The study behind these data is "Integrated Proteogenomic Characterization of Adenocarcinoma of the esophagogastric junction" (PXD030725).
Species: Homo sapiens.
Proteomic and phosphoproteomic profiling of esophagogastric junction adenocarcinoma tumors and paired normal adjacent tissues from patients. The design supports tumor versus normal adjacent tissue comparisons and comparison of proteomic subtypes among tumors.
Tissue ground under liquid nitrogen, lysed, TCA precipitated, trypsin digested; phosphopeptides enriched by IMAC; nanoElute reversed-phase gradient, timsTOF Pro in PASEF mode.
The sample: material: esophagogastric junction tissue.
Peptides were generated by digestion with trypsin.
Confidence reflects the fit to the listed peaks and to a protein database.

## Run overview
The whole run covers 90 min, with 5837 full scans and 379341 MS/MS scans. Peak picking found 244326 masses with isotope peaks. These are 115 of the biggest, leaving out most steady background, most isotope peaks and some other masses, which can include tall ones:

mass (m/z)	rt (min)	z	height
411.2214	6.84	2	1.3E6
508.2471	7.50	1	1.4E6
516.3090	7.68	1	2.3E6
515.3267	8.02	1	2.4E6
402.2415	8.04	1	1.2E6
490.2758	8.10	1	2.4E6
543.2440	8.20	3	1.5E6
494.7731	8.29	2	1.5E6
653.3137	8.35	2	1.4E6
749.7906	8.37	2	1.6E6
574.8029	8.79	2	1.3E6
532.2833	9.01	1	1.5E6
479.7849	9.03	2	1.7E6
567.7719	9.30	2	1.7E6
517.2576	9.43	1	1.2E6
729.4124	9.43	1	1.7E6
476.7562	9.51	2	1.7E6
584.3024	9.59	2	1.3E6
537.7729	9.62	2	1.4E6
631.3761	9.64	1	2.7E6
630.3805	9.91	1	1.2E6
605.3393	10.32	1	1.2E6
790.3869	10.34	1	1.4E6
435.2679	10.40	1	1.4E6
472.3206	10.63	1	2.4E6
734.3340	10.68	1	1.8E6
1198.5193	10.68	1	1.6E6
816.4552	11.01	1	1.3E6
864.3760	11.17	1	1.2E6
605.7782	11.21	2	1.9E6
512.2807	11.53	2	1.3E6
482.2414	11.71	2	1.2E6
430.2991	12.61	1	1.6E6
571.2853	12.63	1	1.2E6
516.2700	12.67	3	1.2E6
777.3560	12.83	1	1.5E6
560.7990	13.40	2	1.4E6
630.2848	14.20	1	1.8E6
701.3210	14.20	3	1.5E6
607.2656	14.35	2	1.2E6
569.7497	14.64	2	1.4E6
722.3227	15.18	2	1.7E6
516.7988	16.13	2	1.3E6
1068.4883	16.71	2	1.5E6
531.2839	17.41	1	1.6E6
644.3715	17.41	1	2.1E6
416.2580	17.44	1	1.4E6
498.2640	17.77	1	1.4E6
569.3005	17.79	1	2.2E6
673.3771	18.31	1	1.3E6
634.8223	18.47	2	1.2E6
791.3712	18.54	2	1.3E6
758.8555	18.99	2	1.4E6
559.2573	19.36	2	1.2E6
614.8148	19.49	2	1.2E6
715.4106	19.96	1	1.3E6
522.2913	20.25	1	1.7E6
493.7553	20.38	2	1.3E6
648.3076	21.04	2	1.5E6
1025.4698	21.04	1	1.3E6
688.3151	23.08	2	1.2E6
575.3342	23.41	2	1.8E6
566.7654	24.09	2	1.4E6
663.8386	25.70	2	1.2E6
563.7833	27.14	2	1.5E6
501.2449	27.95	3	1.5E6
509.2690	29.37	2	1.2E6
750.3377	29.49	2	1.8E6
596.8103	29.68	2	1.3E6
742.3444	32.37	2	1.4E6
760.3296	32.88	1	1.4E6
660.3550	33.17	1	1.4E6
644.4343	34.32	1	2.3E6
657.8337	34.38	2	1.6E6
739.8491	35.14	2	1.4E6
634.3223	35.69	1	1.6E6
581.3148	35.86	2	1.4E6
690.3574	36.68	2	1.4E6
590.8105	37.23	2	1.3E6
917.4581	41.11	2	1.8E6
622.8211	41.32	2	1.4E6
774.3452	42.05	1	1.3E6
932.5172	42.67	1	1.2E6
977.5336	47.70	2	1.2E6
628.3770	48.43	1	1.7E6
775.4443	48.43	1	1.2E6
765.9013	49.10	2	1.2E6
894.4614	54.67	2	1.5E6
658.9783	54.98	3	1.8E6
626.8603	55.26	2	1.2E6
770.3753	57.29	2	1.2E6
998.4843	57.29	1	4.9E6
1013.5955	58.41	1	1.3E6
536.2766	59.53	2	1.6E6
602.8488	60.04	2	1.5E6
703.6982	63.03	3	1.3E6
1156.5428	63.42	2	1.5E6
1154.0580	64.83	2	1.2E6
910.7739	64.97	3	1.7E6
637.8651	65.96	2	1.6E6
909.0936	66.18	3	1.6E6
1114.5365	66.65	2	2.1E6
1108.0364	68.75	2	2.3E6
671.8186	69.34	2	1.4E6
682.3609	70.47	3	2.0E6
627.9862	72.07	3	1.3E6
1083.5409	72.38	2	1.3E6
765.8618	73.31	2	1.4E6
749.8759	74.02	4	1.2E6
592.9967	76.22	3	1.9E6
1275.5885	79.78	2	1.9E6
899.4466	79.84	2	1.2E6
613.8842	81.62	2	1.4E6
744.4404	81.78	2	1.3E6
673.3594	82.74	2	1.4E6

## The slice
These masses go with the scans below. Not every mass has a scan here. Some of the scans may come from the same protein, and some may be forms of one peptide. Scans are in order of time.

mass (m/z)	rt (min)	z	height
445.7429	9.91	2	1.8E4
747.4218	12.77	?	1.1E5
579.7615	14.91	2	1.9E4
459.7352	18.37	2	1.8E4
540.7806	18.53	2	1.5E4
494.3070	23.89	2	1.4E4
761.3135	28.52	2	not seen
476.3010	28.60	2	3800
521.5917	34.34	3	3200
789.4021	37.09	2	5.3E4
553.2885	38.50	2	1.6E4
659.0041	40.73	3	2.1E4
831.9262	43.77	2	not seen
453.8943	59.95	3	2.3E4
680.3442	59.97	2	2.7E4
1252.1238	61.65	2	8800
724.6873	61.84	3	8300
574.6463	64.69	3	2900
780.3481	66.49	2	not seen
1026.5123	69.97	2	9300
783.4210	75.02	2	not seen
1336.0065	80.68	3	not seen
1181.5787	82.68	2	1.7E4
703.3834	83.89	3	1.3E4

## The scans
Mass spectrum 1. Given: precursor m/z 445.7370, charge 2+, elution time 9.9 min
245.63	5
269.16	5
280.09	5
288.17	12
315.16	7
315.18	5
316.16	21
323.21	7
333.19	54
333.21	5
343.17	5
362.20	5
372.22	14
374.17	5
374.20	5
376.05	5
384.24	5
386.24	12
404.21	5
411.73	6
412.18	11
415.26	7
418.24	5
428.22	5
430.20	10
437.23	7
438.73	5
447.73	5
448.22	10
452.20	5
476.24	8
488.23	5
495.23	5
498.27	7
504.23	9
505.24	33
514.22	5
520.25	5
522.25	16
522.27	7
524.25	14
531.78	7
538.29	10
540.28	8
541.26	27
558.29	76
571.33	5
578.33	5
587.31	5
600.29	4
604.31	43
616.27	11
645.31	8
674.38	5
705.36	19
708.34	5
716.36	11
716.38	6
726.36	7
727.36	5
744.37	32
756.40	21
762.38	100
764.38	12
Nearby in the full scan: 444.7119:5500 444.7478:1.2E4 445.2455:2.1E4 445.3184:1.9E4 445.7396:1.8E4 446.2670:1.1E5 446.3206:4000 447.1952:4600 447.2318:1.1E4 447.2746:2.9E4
Peptide: KGTVGDWK (secure, 99%)
From: Sulfotransferase 1C2 (SULT1C2, O00338)
Annotation: 333.19: y2; 448.22: y3; 505.24: y4; 604.31: y5; 705.36: y6; 762.38: y7; 386.24: b4; 558.29: b6; 744.37: b7; 315.18: y2-H2O; 316.16: y2-NH3; 269.16: b3-H2O; 540.28: b6-H2O; 541.26: b6-NH3; 726.36: b7-H2O; 437.23: prec-NH3 2+

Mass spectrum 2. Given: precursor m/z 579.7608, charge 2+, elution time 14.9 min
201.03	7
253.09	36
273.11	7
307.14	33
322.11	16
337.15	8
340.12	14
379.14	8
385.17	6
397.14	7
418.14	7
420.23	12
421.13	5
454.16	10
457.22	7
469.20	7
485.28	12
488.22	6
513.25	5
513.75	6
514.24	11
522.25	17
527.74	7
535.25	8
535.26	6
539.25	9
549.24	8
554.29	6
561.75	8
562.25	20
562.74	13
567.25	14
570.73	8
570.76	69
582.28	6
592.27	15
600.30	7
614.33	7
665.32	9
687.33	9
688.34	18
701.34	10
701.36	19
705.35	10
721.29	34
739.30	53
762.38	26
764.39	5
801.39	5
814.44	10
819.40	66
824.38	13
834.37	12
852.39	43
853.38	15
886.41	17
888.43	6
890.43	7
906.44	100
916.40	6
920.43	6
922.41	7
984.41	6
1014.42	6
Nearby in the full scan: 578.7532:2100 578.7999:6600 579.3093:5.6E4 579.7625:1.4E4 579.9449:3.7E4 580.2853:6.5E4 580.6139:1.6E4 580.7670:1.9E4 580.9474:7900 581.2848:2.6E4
Peptide: DHSGGIGDIC[Carbamidomethyl]K (secure, 99%)
From: Endoribonuclease LACTB2 (LACTB2, Q53H82)
Annotation: 307.14: y2; 420.23: y3; 535.26: y4; 592.27: y5; 705.35: y6; 762.38: y7; 819.40: y8; 906.44: y9; 522.25: y10 2+; 253.09: b2; 340.12: b3; 397.14: b4; 454.16: b5; 567.25: b6; 739.30: b8; 852.39: b9; 687.33: y6-H2O; 688.34: y6-NH3; 801.39: y8-H2O; 888.43: y9-H2O; 513.25: y10-H2O 2+; 322.11: b3-H2O; 379.14: b4-H2O; 549.24: b6-H2O; 721.29: b8-H2O; 834.37: b9-H2O; 824.38: a9; 570.76: prec-H2O 2+; 513.75: y10-H2O 2+ iso1

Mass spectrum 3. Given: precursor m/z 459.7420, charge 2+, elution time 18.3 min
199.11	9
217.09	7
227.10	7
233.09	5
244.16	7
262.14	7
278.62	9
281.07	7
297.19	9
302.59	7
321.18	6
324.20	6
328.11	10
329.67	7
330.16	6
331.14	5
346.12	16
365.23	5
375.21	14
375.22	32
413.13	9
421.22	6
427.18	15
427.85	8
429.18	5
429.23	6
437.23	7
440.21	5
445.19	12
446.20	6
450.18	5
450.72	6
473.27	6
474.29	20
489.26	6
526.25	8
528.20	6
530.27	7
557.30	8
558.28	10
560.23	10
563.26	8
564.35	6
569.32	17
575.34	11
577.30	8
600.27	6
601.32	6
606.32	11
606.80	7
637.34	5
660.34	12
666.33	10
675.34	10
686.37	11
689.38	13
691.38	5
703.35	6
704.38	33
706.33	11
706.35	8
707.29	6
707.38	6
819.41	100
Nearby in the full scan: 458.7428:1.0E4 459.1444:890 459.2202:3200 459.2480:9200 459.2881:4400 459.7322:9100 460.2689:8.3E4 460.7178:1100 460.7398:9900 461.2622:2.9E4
Peptide: VDETVLDK (secure, 99%)
From: Sulfotransferase 1C2 (SULT1C2, O00338)
Annotation: 262.14: y2; 375.22: y3; 474.29: y4; 575.34: y5; 704.38: y6; 819.41: y7; 445.19: b4; 686.37: y6-H2O; 427.18: b4-H2O; 526.25: b5-H2O; 429.23: int TVLD

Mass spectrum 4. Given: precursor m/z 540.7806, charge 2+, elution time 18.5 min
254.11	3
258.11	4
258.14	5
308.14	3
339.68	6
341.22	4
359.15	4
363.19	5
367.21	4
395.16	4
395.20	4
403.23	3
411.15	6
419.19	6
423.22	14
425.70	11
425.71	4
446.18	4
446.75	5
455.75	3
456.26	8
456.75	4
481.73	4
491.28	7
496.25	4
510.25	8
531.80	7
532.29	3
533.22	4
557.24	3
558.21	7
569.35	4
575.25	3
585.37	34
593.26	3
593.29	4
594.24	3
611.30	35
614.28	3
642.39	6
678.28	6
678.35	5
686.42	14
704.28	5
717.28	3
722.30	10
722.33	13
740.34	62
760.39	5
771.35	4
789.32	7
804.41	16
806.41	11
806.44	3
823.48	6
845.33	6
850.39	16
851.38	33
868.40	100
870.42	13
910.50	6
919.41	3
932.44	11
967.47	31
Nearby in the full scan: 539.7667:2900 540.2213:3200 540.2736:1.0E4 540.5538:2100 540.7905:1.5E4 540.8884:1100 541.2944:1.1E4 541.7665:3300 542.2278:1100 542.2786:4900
Peptide: IVQETSFEK (secure, 99%)
From: Sulfotransferase 1C2 (SULT1C2, O00338)
Annotation: 423.22: y3; 510.25: y4; 611.30: y5; 740.34: y6; 868.40: y7; 967.47: y8; 341.22: b3; 258.14: y2-H2O; 593.29: y5-H2O; 722.33: y6-H2O; 850.39: y7-H2O; 851.38: y7-NH3; 425.70: y7-H2O 2+; 258.11: int QE; 359.15: int QET
Likely interfering peptide: VASHTPSLLR (2+), giving 395.20: b4; 585.37: y5; 686.42: y6; 823.48: y7; 910.50: y8

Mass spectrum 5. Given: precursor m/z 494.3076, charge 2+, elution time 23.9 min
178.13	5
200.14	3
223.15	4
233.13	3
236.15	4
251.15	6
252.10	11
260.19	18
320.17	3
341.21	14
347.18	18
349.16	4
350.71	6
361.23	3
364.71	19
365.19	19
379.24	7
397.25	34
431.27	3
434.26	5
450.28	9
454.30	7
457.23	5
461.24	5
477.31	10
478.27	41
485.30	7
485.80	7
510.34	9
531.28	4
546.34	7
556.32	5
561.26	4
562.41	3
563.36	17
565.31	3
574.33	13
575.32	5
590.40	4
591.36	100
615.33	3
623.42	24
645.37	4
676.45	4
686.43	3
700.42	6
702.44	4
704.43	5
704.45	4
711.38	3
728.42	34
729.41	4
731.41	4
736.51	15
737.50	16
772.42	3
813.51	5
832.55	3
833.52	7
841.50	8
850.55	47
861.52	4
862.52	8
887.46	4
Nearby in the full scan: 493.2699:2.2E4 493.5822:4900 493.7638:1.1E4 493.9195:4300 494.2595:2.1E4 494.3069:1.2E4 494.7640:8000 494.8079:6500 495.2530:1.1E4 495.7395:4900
Peptide: HNLLLHLK (secure, 99%)
From: Endoribonuclease LACTB2 (LACTB2, Q53H82)
Annotation: 260.19: y2; 397.25: y3; 510.34: y4; 623.42: y5; 736.51: y6; 850.55: y7; 252.10: b2; 365.19: b3; 478.27: b4; 591.36: b5; 728.42: b6; 364.71: b6 2+; 841.50: b7; 833.52: y7-NH3; 347.18: b3-H2O; 574.33: b5-NH3; 711.38: b6-NH3; 450.28: a4; 563.36: a5; 700.42: a6; 813.51: a7; 485.30: prec-H2O 2+; 485.80: prec-NH3 2+; 223.15: int LH-CO; 251.15: int LH; 341.21: int NLL; 454.30: int NLLL

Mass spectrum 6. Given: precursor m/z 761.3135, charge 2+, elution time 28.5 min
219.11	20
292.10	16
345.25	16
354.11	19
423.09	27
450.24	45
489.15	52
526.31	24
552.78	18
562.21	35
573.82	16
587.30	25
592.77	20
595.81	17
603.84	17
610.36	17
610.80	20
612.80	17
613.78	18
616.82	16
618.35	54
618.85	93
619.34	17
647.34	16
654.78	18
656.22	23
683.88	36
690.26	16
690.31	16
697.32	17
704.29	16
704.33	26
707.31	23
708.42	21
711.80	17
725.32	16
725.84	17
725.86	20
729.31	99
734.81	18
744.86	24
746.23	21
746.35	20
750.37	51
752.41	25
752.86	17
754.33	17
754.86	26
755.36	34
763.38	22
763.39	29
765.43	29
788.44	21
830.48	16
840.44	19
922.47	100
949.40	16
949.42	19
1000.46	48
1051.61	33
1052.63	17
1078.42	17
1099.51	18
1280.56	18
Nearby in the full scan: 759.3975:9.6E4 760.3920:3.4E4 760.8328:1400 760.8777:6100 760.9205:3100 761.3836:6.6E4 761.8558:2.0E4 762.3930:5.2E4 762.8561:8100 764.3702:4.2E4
Peptide: DC[Carbamidomethyl]M[Oxidation]VSYYHFQR (probable, 90%)
From: Sulfotransferase 1C2 (SULT1C2, O00338)
Annotation: 450.24: y3; 587.30: y4; 750.37: y5; 1000.46: y7; 1099.51: y8; 423.09: b3; 729.31: prec-CH4SO 2+

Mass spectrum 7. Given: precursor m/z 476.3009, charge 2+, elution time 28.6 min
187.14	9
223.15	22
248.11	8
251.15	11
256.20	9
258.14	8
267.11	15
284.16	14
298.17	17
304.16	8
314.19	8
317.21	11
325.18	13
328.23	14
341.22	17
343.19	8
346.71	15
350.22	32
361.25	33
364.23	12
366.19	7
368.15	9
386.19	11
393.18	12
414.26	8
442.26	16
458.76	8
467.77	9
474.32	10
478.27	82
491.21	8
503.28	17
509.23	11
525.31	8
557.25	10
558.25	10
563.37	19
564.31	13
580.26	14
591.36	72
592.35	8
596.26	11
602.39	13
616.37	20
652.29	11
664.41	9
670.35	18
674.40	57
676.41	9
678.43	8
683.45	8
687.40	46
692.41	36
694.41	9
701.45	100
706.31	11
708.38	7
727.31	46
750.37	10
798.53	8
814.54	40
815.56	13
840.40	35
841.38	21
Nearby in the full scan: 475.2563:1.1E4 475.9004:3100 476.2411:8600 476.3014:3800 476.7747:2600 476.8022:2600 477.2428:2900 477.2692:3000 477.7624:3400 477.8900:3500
Peptide: HLVQITIK (secure, 99%)
From: Translation initiation factor IF-3, mitochondrial (MTIF3, Q9H2K0)
Annotation: 361.25: y3; 474.32: y4; 602.39: y5; 701.45: y6; 814.54: y7; 251.15: b2; 350.22: b3; 478.27: b4; 591.36: b5; 692.41: b6; 346.71: b6 2+; 683.45: y6-H2O; 674.40: b6-H2O; 223.15: a2; 563.37: a5; 664.41: a6; 341.22: int LVQ; 343.19: int QIT; 442.26: int VQIT

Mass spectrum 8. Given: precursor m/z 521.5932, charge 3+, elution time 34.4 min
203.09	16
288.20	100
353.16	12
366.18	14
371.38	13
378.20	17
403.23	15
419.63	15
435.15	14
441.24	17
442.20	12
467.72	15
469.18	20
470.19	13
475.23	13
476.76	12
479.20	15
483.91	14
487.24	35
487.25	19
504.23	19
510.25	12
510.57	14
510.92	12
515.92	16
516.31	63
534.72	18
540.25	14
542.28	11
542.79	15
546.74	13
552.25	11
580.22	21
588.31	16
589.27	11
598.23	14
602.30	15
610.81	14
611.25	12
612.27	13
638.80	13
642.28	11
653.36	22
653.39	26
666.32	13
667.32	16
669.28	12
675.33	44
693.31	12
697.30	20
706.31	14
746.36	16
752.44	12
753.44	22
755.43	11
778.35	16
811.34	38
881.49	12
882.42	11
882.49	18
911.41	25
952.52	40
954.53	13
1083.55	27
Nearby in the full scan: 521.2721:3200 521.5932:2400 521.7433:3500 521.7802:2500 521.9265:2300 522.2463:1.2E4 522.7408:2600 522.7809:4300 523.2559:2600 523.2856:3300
Peptide: NVEHMAEVHIDIR (secure, 99%)
From: Checkpoint protein HUS1 (HUS1, O60921)
Annotation: 288.20: y2; 403.23: y3; 516.31: y4; 653.36: y5; 752.44: y6; 881.49: y7; 441.24: y7 2+; 952.52: y8; 476.76: y8 2+; 1083.55: y9; 542.28: y9 2+; 610.81: y10 2+; 675.33: y11 2+; 611.25: b5; 811.34: b7; 602.30: y10-NH3 2+; 666.32: y11-H2O 2+; 515.92: prec-NH3 3+

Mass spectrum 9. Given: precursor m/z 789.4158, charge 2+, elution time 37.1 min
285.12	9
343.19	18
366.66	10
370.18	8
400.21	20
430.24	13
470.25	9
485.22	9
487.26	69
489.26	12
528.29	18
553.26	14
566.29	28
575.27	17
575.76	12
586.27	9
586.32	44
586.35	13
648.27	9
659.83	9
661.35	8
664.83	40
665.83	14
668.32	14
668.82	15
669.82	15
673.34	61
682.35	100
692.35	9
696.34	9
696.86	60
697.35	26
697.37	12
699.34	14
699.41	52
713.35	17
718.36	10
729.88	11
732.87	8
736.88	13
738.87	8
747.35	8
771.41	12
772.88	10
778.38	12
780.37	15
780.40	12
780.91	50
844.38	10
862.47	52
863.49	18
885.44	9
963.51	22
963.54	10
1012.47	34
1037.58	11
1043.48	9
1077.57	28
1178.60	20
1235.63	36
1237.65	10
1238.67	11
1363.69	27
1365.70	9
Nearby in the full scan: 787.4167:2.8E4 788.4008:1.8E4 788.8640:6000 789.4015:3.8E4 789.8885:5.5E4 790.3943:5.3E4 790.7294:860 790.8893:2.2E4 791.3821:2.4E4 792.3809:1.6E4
Peptide: TLQGTNTYLVGTGPR (secure, 99%)
From: Endoribonuclease LACTB2 (LACTB2, Q53H82)
Annotation: 430.24: y4; 487.26: y5; 586.32: y6; 699.41: y7; 862.47: y8; 963.54: y9; 1077.57: y10; 1178.60: y11; 1235.63: y12; 1363.69: y13; 682.35: y13 2+; 343.19: b3; 400.21: b4; 673.34: y13-H2O 2+; 729.88: y14-H2O 2+; 699.34: b7-NH3; 780.40: prec-H2O 2+; 780.91: prec-NH3 2+

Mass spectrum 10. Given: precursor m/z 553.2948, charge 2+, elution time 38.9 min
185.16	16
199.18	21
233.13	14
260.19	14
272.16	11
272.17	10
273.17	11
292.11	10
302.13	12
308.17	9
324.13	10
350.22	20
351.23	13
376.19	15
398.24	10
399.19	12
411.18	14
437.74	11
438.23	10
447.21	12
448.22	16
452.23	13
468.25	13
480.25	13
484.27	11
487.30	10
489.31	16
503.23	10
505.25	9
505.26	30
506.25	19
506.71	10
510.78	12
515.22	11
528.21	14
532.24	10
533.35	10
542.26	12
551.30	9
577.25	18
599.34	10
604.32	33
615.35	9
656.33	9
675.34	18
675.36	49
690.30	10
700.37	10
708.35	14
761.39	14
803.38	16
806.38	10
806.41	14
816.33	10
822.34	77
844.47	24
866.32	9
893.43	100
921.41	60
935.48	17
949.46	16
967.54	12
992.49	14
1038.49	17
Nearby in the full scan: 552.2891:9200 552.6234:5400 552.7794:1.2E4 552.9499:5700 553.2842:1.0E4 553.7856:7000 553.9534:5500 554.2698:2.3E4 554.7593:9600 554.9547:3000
Peptide: LVSMAVAVC[Carbamidomethyl]R (secure, 99%)
From: Integrator complex subunit 15 (INTS15, Q96N11)
Annotation: 505.26: y4; 604.32: y5; 675.36: y6; 806.41: y7; 893.43: y8; 992.49: y9; 185.16: a2

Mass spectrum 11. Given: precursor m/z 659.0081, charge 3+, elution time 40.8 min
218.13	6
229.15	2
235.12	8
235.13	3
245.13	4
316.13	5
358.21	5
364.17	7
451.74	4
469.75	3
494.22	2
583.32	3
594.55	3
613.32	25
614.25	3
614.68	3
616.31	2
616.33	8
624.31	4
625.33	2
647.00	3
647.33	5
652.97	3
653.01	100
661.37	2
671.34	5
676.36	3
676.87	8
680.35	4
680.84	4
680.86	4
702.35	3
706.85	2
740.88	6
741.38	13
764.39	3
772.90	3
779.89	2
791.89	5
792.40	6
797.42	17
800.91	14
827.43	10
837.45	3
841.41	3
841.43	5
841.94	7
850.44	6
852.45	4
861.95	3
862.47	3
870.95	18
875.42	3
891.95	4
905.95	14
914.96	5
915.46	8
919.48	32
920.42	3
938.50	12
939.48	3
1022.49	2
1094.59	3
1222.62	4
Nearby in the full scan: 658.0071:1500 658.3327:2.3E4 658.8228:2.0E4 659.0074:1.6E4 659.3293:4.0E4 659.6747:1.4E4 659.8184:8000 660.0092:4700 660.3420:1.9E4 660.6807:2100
Peptide: HPFIEWARPPQPSGVEK (secure, 99%)
From: Sulfotransferase 1C2 (SULT1C2, O00338)
Annotation: 616.33: y6; 841.43: y8; 938.50: y9; 469.75: y9 2+; 1094.59: y10; 583.32: y11 2+; 676.36: y12 2+; 740.88: y13 2+; 797.42: y14 2+; 870.95: y15 2+; 919.48: y16 2+; 613.32: y16 3+; 235.12: b2; 624.31: b5; 680.35: b11 2+; 800.91: b14 2+; 850.44: b15 2+; 914.96: b16 2+; 861.95: y15-H2O 2+; 364.17: b3-H2O; 671.34: b11-H2O 2+; 791.89: b14-H2O 2+; 792.40: b14-NH3 2+; 841.94: b15-NH3 2+; 905.95: b16-H2O 2+; 653.01: prec-H2O 3+; 245.13: int PF; 316.13: int EW; 358.21: int PFI; 680.84: b11 2+ iso1; 915.46: b16 2+ iso1

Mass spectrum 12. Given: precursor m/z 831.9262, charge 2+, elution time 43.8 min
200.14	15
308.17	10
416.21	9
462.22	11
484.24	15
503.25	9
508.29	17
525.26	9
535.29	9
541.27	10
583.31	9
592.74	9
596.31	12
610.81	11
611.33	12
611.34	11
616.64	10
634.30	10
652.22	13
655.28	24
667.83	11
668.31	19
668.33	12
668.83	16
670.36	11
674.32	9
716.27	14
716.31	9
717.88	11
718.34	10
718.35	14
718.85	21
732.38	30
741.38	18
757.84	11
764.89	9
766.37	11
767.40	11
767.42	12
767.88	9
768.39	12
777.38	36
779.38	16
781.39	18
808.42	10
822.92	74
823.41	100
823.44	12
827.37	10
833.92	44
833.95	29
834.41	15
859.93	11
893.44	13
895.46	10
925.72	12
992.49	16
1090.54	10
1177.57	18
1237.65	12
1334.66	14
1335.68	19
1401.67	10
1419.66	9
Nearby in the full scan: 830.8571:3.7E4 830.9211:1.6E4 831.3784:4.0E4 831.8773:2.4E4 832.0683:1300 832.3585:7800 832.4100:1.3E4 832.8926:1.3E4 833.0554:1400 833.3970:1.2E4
Peptide: EAKPDDLLIC[Carbamidomethyl]TYPK (outside chance, 35%); alternatively QGRRGWPGPPGTPGSR (outside chance, 10%); alternatively something else (uncertain, 55%)
More than one peptide fits the precursor and some of the fragments.
From: Sulfotransferase 1C2 (SULT1C2, O00338), if the peptide is right
Annotation for the leading candidate: 668.31: y5; 781.39: y6; 1334.66: y11; 667.83: y11 2+; 767.40: y13 2+; 541.27: b5; 1419.66: b12; 610.81: y10-NH3 2+; 1401.67: b12-H2O; 822.92: prec-H2O 2+; 823.41: prec-NH3 2+; 668.33: y11 2+ iso1; 668.83: y11 2+ iso2

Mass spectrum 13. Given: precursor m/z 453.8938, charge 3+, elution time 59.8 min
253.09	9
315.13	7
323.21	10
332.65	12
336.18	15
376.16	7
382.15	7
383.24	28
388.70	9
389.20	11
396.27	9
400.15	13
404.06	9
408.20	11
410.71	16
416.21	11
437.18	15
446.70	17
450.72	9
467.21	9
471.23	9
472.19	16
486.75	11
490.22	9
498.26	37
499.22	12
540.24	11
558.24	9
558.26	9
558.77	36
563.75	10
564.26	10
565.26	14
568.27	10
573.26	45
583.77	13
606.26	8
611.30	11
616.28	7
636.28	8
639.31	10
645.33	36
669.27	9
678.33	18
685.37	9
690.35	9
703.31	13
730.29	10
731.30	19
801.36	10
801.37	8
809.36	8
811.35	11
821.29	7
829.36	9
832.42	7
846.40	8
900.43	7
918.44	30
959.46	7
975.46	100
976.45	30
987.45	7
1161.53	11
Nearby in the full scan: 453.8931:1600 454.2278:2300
Peptide: VVWGSWFDHVK (secure, 99%)
From: Sulfotransferase 1C2 (SULT1C2, O00338)
Annotation: 383.24: y3; 498.26: y4; 645.33: y5; 416.21: y6 2+; 918.44: y7; 975.46: y8; 1161.53: y9; 900.43: y7-H2O; 450.72: y7-H2O 2+; 499.22: int FDHV

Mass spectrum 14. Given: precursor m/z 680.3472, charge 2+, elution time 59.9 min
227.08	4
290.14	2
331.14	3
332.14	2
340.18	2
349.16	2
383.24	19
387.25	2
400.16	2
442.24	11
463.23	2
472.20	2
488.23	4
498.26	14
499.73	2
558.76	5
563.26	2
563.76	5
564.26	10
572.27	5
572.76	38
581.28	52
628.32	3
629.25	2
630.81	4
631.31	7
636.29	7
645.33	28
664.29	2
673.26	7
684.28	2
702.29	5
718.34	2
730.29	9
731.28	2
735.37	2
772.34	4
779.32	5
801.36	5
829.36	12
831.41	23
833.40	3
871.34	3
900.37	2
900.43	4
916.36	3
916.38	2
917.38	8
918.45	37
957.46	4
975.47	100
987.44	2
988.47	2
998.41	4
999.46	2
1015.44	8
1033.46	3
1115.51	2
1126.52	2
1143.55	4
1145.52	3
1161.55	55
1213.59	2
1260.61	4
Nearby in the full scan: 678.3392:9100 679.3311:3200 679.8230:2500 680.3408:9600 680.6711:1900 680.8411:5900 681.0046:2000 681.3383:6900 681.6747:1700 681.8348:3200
The same neutral mass as scan 13, in a different charge state and at about the same time. The peaks in common include that scan's y3, y4, y5, y7, y8 and y9.
Peptide: VVWGSWFDHVK (secure, 99%)
From: Sulfotransferase 1C2 (SULT1C2, O00338)
Annotation: 383.24: y3; 498.26: y4; 645.33: y5; 831.41: y6; 918.45: y7; 975.47: y8; 488.23: y8 2+; 1161.55: y9; 581.28: y9 2+; 1260.61: y10; 630.81: y10 2+; 442.24: b4; 1213.59: b10; 900.43: y7-H2O; 957.46: y8-H2O; 1143.55: y9-H2O; 572.27: y9-H2O 2+; 572.76: y9-NH3 2+; 400.16: int FDH

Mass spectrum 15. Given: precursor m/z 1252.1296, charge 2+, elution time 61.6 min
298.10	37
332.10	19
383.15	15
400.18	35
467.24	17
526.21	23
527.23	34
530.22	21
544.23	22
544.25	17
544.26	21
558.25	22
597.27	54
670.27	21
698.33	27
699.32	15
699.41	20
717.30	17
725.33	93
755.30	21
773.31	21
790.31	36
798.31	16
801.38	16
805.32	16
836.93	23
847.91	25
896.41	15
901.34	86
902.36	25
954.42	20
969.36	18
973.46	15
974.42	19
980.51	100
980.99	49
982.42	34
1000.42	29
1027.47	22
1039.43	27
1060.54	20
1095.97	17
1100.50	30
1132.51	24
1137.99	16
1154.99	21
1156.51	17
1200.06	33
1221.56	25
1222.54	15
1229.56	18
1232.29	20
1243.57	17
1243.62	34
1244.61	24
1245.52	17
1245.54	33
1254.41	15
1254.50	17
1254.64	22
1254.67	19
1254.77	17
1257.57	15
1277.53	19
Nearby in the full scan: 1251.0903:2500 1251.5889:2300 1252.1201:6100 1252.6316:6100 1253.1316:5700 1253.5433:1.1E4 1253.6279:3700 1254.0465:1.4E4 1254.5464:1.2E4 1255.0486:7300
Peptide: VLGC[Carbamidomethyl]NPGPMTLQGTNTYLVGTGPR (uncertain, 60%); alternatively something else (uncertain, 40%)
From: Endoribonuclease LACTB2 (LACTB2, Q53H82), if the peptide is right
Annotation: 699.41: y7; 980.51: y19 2+; 544.25: b5; 698.33: b7; 1027.47: b10; 1060.54: y10-NH3; 527.23: b5-NH3; 1243.62: prec-NH3 2+

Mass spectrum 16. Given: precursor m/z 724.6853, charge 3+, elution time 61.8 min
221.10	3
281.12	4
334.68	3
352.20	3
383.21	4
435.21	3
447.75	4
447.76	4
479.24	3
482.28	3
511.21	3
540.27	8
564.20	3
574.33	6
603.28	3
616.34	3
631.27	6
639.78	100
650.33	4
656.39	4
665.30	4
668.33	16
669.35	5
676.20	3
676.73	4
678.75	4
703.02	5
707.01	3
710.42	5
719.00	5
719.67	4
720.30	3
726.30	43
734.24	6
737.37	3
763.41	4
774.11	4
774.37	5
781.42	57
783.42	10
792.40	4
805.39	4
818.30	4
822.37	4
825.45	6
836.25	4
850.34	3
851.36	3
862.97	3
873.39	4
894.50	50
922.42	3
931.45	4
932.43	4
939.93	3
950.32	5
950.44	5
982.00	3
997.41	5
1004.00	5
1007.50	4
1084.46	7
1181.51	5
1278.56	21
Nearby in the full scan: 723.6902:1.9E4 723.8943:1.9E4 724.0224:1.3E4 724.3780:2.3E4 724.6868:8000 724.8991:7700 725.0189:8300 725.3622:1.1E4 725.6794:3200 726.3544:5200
Peptide: THLSTQLLPPSFWENNC[Carbamidomethyl]K (secure, 99%)
From: Sulfotransferase 1C2 (SULT1C2, O00338)
Annotation: 850.34: y6; 997.41: y7; 1084.46: y8; 1181.51: y9; 1278.56: y10; 639.78: y10 2+; 352.20: b3; 540.27: b5; 668.33: b6; 334.68: b6 2+; 781.42: b7; 894.50: b8; 447.75: b8 2+; 631.27: y10-NH3 2+; 221.10: b2-H2O; 650.33: b6-H2O; 763.41: b7-H2O; 719.00: prec-NH3 3+

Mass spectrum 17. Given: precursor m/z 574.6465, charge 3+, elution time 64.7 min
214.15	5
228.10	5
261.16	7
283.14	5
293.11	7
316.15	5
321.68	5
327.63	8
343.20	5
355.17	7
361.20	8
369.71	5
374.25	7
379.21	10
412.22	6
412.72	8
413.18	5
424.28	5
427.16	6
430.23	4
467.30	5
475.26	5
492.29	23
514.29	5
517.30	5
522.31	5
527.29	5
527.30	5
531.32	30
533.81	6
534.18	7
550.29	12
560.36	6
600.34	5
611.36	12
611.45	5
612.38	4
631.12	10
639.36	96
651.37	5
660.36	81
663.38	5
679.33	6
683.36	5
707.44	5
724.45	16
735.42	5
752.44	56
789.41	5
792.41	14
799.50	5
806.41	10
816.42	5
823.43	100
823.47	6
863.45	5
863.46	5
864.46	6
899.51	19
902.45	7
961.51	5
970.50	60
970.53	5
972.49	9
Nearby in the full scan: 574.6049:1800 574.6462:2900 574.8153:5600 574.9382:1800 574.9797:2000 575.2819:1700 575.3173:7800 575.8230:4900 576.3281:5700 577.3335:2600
Peptide: HQILFLFYEDIKR (secure, 99%)
From: Sulfotransferase 1C2 (SULT1C2, O00338)
Annotation: 531.32: y4; 660.36: y5; 823.43: y6; 412.22: y6 2+; 970.50: y7; 379.21: b3; 492.29: b4; 639.36: b5; 752.44: b6; 899.51: b7; 321.68: y5-H2O 2+; 806.41: y6-NH3; 361.20: b3-H2O; 475.26: b4-NH3; 735.42: b6-NH3; 611.36: a5

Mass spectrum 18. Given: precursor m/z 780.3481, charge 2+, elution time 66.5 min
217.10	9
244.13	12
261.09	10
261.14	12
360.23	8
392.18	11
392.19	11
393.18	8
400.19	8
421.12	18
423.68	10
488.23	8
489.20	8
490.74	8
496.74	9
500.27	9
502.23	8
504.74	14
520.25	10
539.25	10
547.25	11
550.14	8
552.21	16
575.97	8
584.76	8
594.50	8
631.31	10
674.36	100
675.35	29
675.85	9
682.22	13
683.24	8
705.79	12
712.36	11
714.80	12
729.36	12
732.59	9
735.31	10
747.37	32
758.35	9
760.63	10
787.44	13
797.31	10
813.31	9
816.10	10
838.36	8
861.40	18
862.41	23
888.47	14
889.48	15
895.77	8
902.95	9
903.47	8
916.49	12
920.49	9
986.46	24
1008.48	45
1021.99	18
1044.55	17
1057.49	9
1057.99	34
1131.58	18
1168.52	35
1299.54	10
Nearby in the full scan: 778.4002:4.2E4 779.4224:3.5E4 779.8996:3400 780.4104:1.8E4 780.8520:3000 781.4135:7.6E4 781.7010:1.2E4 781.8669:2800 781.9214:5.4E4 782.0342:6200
Peptide: KMEGTSINFC[Carbamidomethyl]MEL (secure, 99%)
From: Sulfotransferase 1C2 (SULT1C2, O00338)
Annotation: 261.14: y2; 392.19: y3; 552.21: y4; 813.31: y6; 547.25: b5; 747.37: b7; 861.40: b8; 1008.48: b9; 504.74: b9 2+; 1168.52: b10; 584.76: b10 2+; 1299.54: b11; 714.80: b12 2+; 729.36: b7-H2O; 705.79: b12-H2O 2+; 421.12: int C[Carbamidomethyl]ME

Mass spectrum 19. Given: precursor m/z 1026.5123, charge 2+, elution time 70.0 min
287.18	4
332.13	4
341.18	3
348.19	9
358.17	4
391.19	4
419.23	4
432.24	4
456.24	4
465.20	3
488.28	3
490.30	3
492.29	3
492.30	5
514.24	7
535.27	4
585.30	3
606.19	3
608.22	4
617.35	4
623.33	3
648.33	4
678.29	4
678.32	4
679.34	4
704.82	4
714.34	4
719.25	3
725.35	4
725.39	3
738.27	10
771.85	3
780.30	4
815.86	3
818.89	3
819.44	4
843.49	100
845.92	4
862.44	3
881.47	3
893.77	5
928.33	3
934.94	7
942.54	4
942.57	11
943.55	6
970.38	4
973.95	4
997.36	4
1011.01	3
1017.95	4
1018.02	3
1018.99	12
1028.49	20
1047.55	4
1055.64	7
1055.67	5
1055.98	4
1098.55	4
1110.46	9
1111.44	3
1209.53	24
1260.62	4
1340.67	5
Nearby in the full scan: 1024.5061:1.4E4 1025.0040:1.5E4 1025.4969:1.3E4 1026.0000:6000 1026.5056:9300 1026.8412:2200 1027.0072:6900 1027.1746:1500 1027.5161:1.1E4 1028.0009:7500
Peptide: ALVDDYC[Carbamidomethyl]C[Carbamidomethyl]LVPGSIQTLK (uncertain, 60%); alternatively something else (uncertain, 40%)
From: Integrator complex subunit 15 (INTS15, Q96N11), if the peptide is right
Annotation: 843.49: y8; 942.57: y9; 1055.64: y10; 514.24: b5; 997.36: b8; 1110.46: b9; 1209.53: b10; 679.34: y12-H2O 2+; 818.89: y14-NH3 2+

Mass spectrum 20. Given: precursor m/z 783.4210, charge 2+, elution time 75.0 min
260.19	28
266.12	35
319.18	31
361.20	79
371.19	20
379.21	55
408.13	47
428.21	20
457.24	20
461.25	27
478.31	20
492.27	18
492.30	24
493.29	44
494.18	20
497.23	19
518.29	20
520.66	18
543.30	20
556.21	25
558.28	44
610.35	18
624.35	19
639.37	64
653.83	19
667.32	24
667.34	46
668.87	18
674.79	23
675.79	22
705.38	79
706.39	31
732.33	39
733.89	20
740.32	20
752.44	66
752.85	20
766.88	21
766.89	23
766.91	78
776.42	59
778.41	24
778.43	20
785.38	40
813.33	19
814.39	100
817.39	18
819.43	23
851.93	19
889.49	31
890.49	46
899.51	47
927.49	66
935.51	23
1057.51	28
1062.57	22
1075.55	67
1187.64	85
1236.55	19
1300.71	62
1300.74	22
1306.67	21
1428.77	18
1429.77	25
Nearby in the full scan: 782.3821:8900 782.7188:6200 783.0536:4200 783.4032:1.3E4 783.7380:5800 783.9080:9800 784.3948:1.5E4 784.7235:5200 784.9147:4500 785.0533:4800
Compared with scan 17, this peptide measures about 156.09 Da lighter. The peaks in common include scan 17's b3, b4, b5, b6 and b7. Moved by the same mass: that scan's y6 to 667.34 (y5 here), y7 to 814.39 (y6 here).
Peptide: HQILFLFYEDIK (secure, 99%)
From: Sulfotransferase 1C2 (SULT1C2, O00338)
Annotation: 260.19: y2; 667.34: y5; 814.39: y6; 927.49: y7; 1187.64: y9; 1300.71: y10; 1428.77: y11; 266.12: b2; 379.21: b3; 492.30: b4; 639.37: b5; 752.44: b6; 899.51: b7; 1062.57: b8; 1306.67: b10; 653.83: b10 2+; 1057.51: y8-NH3; 706.39: y11-NH3 2+; 361.20: b3-H2O; 1429.77: y11 iso1

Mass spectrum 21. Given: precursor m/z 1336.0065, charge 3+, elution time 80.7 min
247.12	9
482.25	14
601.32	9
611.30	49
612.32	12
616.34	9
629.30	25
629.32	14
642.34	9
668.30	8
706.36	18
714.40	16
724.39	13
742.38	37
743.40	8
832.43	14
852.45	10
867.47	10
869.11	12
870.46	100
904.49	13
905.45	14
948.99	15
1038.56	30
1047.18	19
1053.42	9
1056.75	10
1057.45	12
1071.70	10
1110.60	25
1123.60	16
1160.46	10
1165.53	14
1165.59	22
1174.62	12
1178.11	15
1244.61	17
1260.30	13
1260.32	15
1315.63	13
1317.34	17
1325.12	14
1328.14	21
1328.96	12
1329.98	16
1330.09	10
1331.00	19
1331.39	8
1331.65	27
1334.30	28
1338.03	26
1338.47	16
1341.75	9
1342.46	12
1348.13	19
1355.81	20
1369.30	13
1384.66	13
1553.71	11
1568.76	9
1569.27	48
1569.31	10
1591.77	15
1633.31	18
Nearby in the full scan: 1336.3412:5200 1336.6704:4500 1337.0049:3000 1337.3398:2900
Peptide: EVEGTLLQPATVDNWSQIQSFEAKPDDLLIC[Carbamidomethyl]TYPK (uncertain, 60%); alternatively something else (uncertain, 40%)
From: Sulfotransferase 1C2 (SULT1C2, O00338), if the peptide is right
Annotation: 668.30: y5; 905.45: y15 2+; 948.99: y16 2+; 1384.66: y23 2+; 1568.76: y27 2+; 629.32: b6; 742.38: b7; 870.46: b8; 1038.56: b10; 611.30: b6-H2O; 724.39: b7-H2O; 852.45: b8-H2O; 1328.14: b24-NH3 2+; 601.32: a6; 714.40: a7; 1329.98: prec-H2O 3+

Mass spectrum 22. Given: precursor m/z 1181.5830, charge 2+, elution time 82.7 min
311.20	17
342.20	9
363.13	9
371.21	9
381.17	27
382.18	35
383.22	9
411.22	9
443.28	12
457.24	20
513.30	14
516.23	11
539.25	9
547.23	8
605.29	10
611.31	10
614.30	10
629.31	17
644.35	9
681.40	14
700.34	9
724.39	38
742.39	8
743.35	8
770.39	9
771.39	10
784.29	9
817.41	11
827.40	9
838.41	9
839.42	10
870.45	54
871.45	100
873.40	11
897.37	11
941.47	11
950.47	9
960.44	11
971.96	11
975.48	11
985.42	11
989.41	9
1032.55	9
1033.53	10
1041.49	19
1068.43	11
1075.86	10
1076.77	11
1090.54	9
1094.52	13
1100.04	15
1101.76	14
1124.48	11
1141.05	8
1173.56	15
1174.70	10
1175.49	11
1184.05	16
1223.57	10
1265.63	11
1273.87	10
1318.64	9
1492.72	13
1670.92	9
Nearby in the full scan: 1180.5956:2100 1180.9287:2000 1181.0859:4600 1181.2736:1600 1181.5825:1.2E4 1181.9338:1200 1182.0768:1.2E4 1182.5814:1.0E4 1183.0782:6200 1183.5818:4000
Peptide: EVEGTLLQPATVDNWSQIQSF (probable, 90%)
From: Sulfotransferase 1C2 (SULT1C2, O00338)
Annotation: 381.17: y3; 1124.48: y9; 1223.57: y10; 1492.72: y13; 516.23: b5; 629.31: b6; 742.39: b7; 870.45: b8; 605.29: y5-NH3; 611.31: b6-H2O; 724.39: b7-H2O; 950.47: b9-NH3; 457.24: int SQIQ

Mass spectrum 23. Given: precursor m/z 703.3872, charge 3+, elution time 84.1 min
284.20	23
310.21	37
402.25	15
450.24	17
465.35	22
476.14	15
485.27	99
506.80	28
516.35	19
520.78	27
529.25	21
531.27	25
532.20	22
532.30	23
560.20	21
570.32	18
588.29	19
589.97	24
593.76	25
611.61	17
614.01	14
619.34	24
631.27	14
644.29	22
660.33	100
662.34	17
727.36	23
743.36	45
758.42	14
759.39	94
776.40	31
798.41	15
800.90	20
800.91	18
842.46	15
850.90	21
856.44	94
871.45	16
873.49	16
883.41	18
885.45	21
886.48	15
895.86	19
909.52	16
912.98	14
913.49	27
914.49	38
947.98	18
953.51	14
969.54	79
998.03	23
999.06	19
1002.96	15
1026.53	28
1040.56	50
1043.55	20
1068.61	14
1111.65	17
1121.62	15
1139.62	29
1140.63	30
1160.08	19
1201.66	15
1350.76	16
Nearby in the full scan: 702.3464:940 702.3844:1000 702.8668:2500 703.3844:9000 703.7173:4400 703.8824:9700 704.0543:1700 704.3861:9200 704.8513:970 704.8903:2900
Peptide: LGLILFDHMVPLVEEINR (secure, 99%)
From: Integrator complex subunit 15 (INTS15, Q96N11)
Annotation: 402.25: y3; 660.33: y5; 759.39: y6; 969.54: y8; 485.27: y8 2+; 1068.61: y9; 856.44: y14 2+; 912.98: y15 2+; 998.03: y17 2+; 284.20: b3; 909.52: b8; 1040.56: b9; 520.78: b9 2+; 1139.62: b10; 570.32: b10 2+; 1121.62: b10-H2O

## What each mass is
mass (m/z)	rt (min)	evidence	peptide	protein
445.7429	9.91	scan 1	KGTVGDWK	SULT1C2
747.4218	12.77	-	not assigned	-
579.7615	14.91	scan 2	DHSGGIGDIC[Carbamidomethyl]K	LACTB2
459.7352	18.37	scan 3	VDETVLDK	SULT1C2
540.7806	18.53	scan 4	IVQETSFEK	SULT1C2
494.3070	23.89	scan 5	HNLLLHLK	LACTB2
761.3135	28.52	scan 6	DC[Carbamidomethyl]M[Oxidation]VSYYHFQR	SULT1C2
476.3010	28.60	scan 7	HLVQITIK	MTIF3
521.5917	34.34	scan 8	NVEHMAEVHIDIR	HUS1
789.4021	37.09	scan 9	TLQGTNTYLVGTGPR	LACTB2
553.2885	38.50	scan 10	LVSMAVAVC[Carbamidomethyl]R	INTS15
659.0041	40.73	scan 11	HPFIEWARPPQPSGVEK	SULT1C2
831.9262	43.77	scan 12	EAKPDDLLIC[Carbamidomethyl]TYPK (only a guess)	SULT1C2, if the peptide is right
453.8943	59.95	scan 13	VVWGSWFDHVK	SULT1C2
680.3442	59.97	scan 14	VVWGSWFDHVK	SULT1C2
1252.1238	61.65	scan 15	VLGC[Carbamidomethyl]NPGPMTLQGTNTYLVGTGPR (uncertain)	LACTB2, if the peptide is right
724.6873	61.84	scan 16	THLSTQLLPPSFWENNC[Carbamidomethyl]K	SULT1C2
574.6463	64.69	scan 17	HQILFLFYEDIKR	SULT1C2
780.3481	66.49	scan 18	KMEGTSINFC[Carbamidomethyl]MEL	SULT1C2
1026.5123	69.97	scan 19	ALVDDYC[Carbamidomethyl]C[Carbamidomethyl]LVPGSIQTLK (uncertain)	INTS15, if the peptide is right
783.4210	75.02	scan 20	HQILFLFYEDIK	SULT1C2
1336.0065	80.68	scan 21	EVEGTLLQPATVDNWSQIQSFEAKPDDLLIC[Carbamidomethyl]TYPK (uncertain)	SULT1C2, if the peptide is right
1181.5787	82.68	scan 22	EVEGTLLQPATVDNWSQIQSF	SULT1C2
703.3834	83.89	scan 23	LGLILFDHMVPLVEEINR	INTS15

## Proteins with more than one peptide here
- Scans 1, 3, 4, 6, 11, 13, 14, 16, 17, 18, 20 and 22: 11 peptides of Sulfotransferase 1C2 (SULT1C2, O00338). These scans cover residues 15-35, 80-96, 108-125, 135-145, 168-178, 187-199, 216-232, 259-266 and 284-296 of its 296 residues. Scans 12 and 21 may belong here too.
- Scans 2, 5 and 9: 3 peptides of Endoribonuclease LACTB2 (LACTB2, Q53H82). These scans cover residues 27-41, 81-91 and 259-266 of its 288 residues. Scan 15 may belong here too.
- Scans 10 and 23: 2 peptides of Integrator complex subunit 15 (INTS15, Q96N11). These scans cover residues 117-126 and 314-331 of its 449 residues. Scan 19 may belong here too.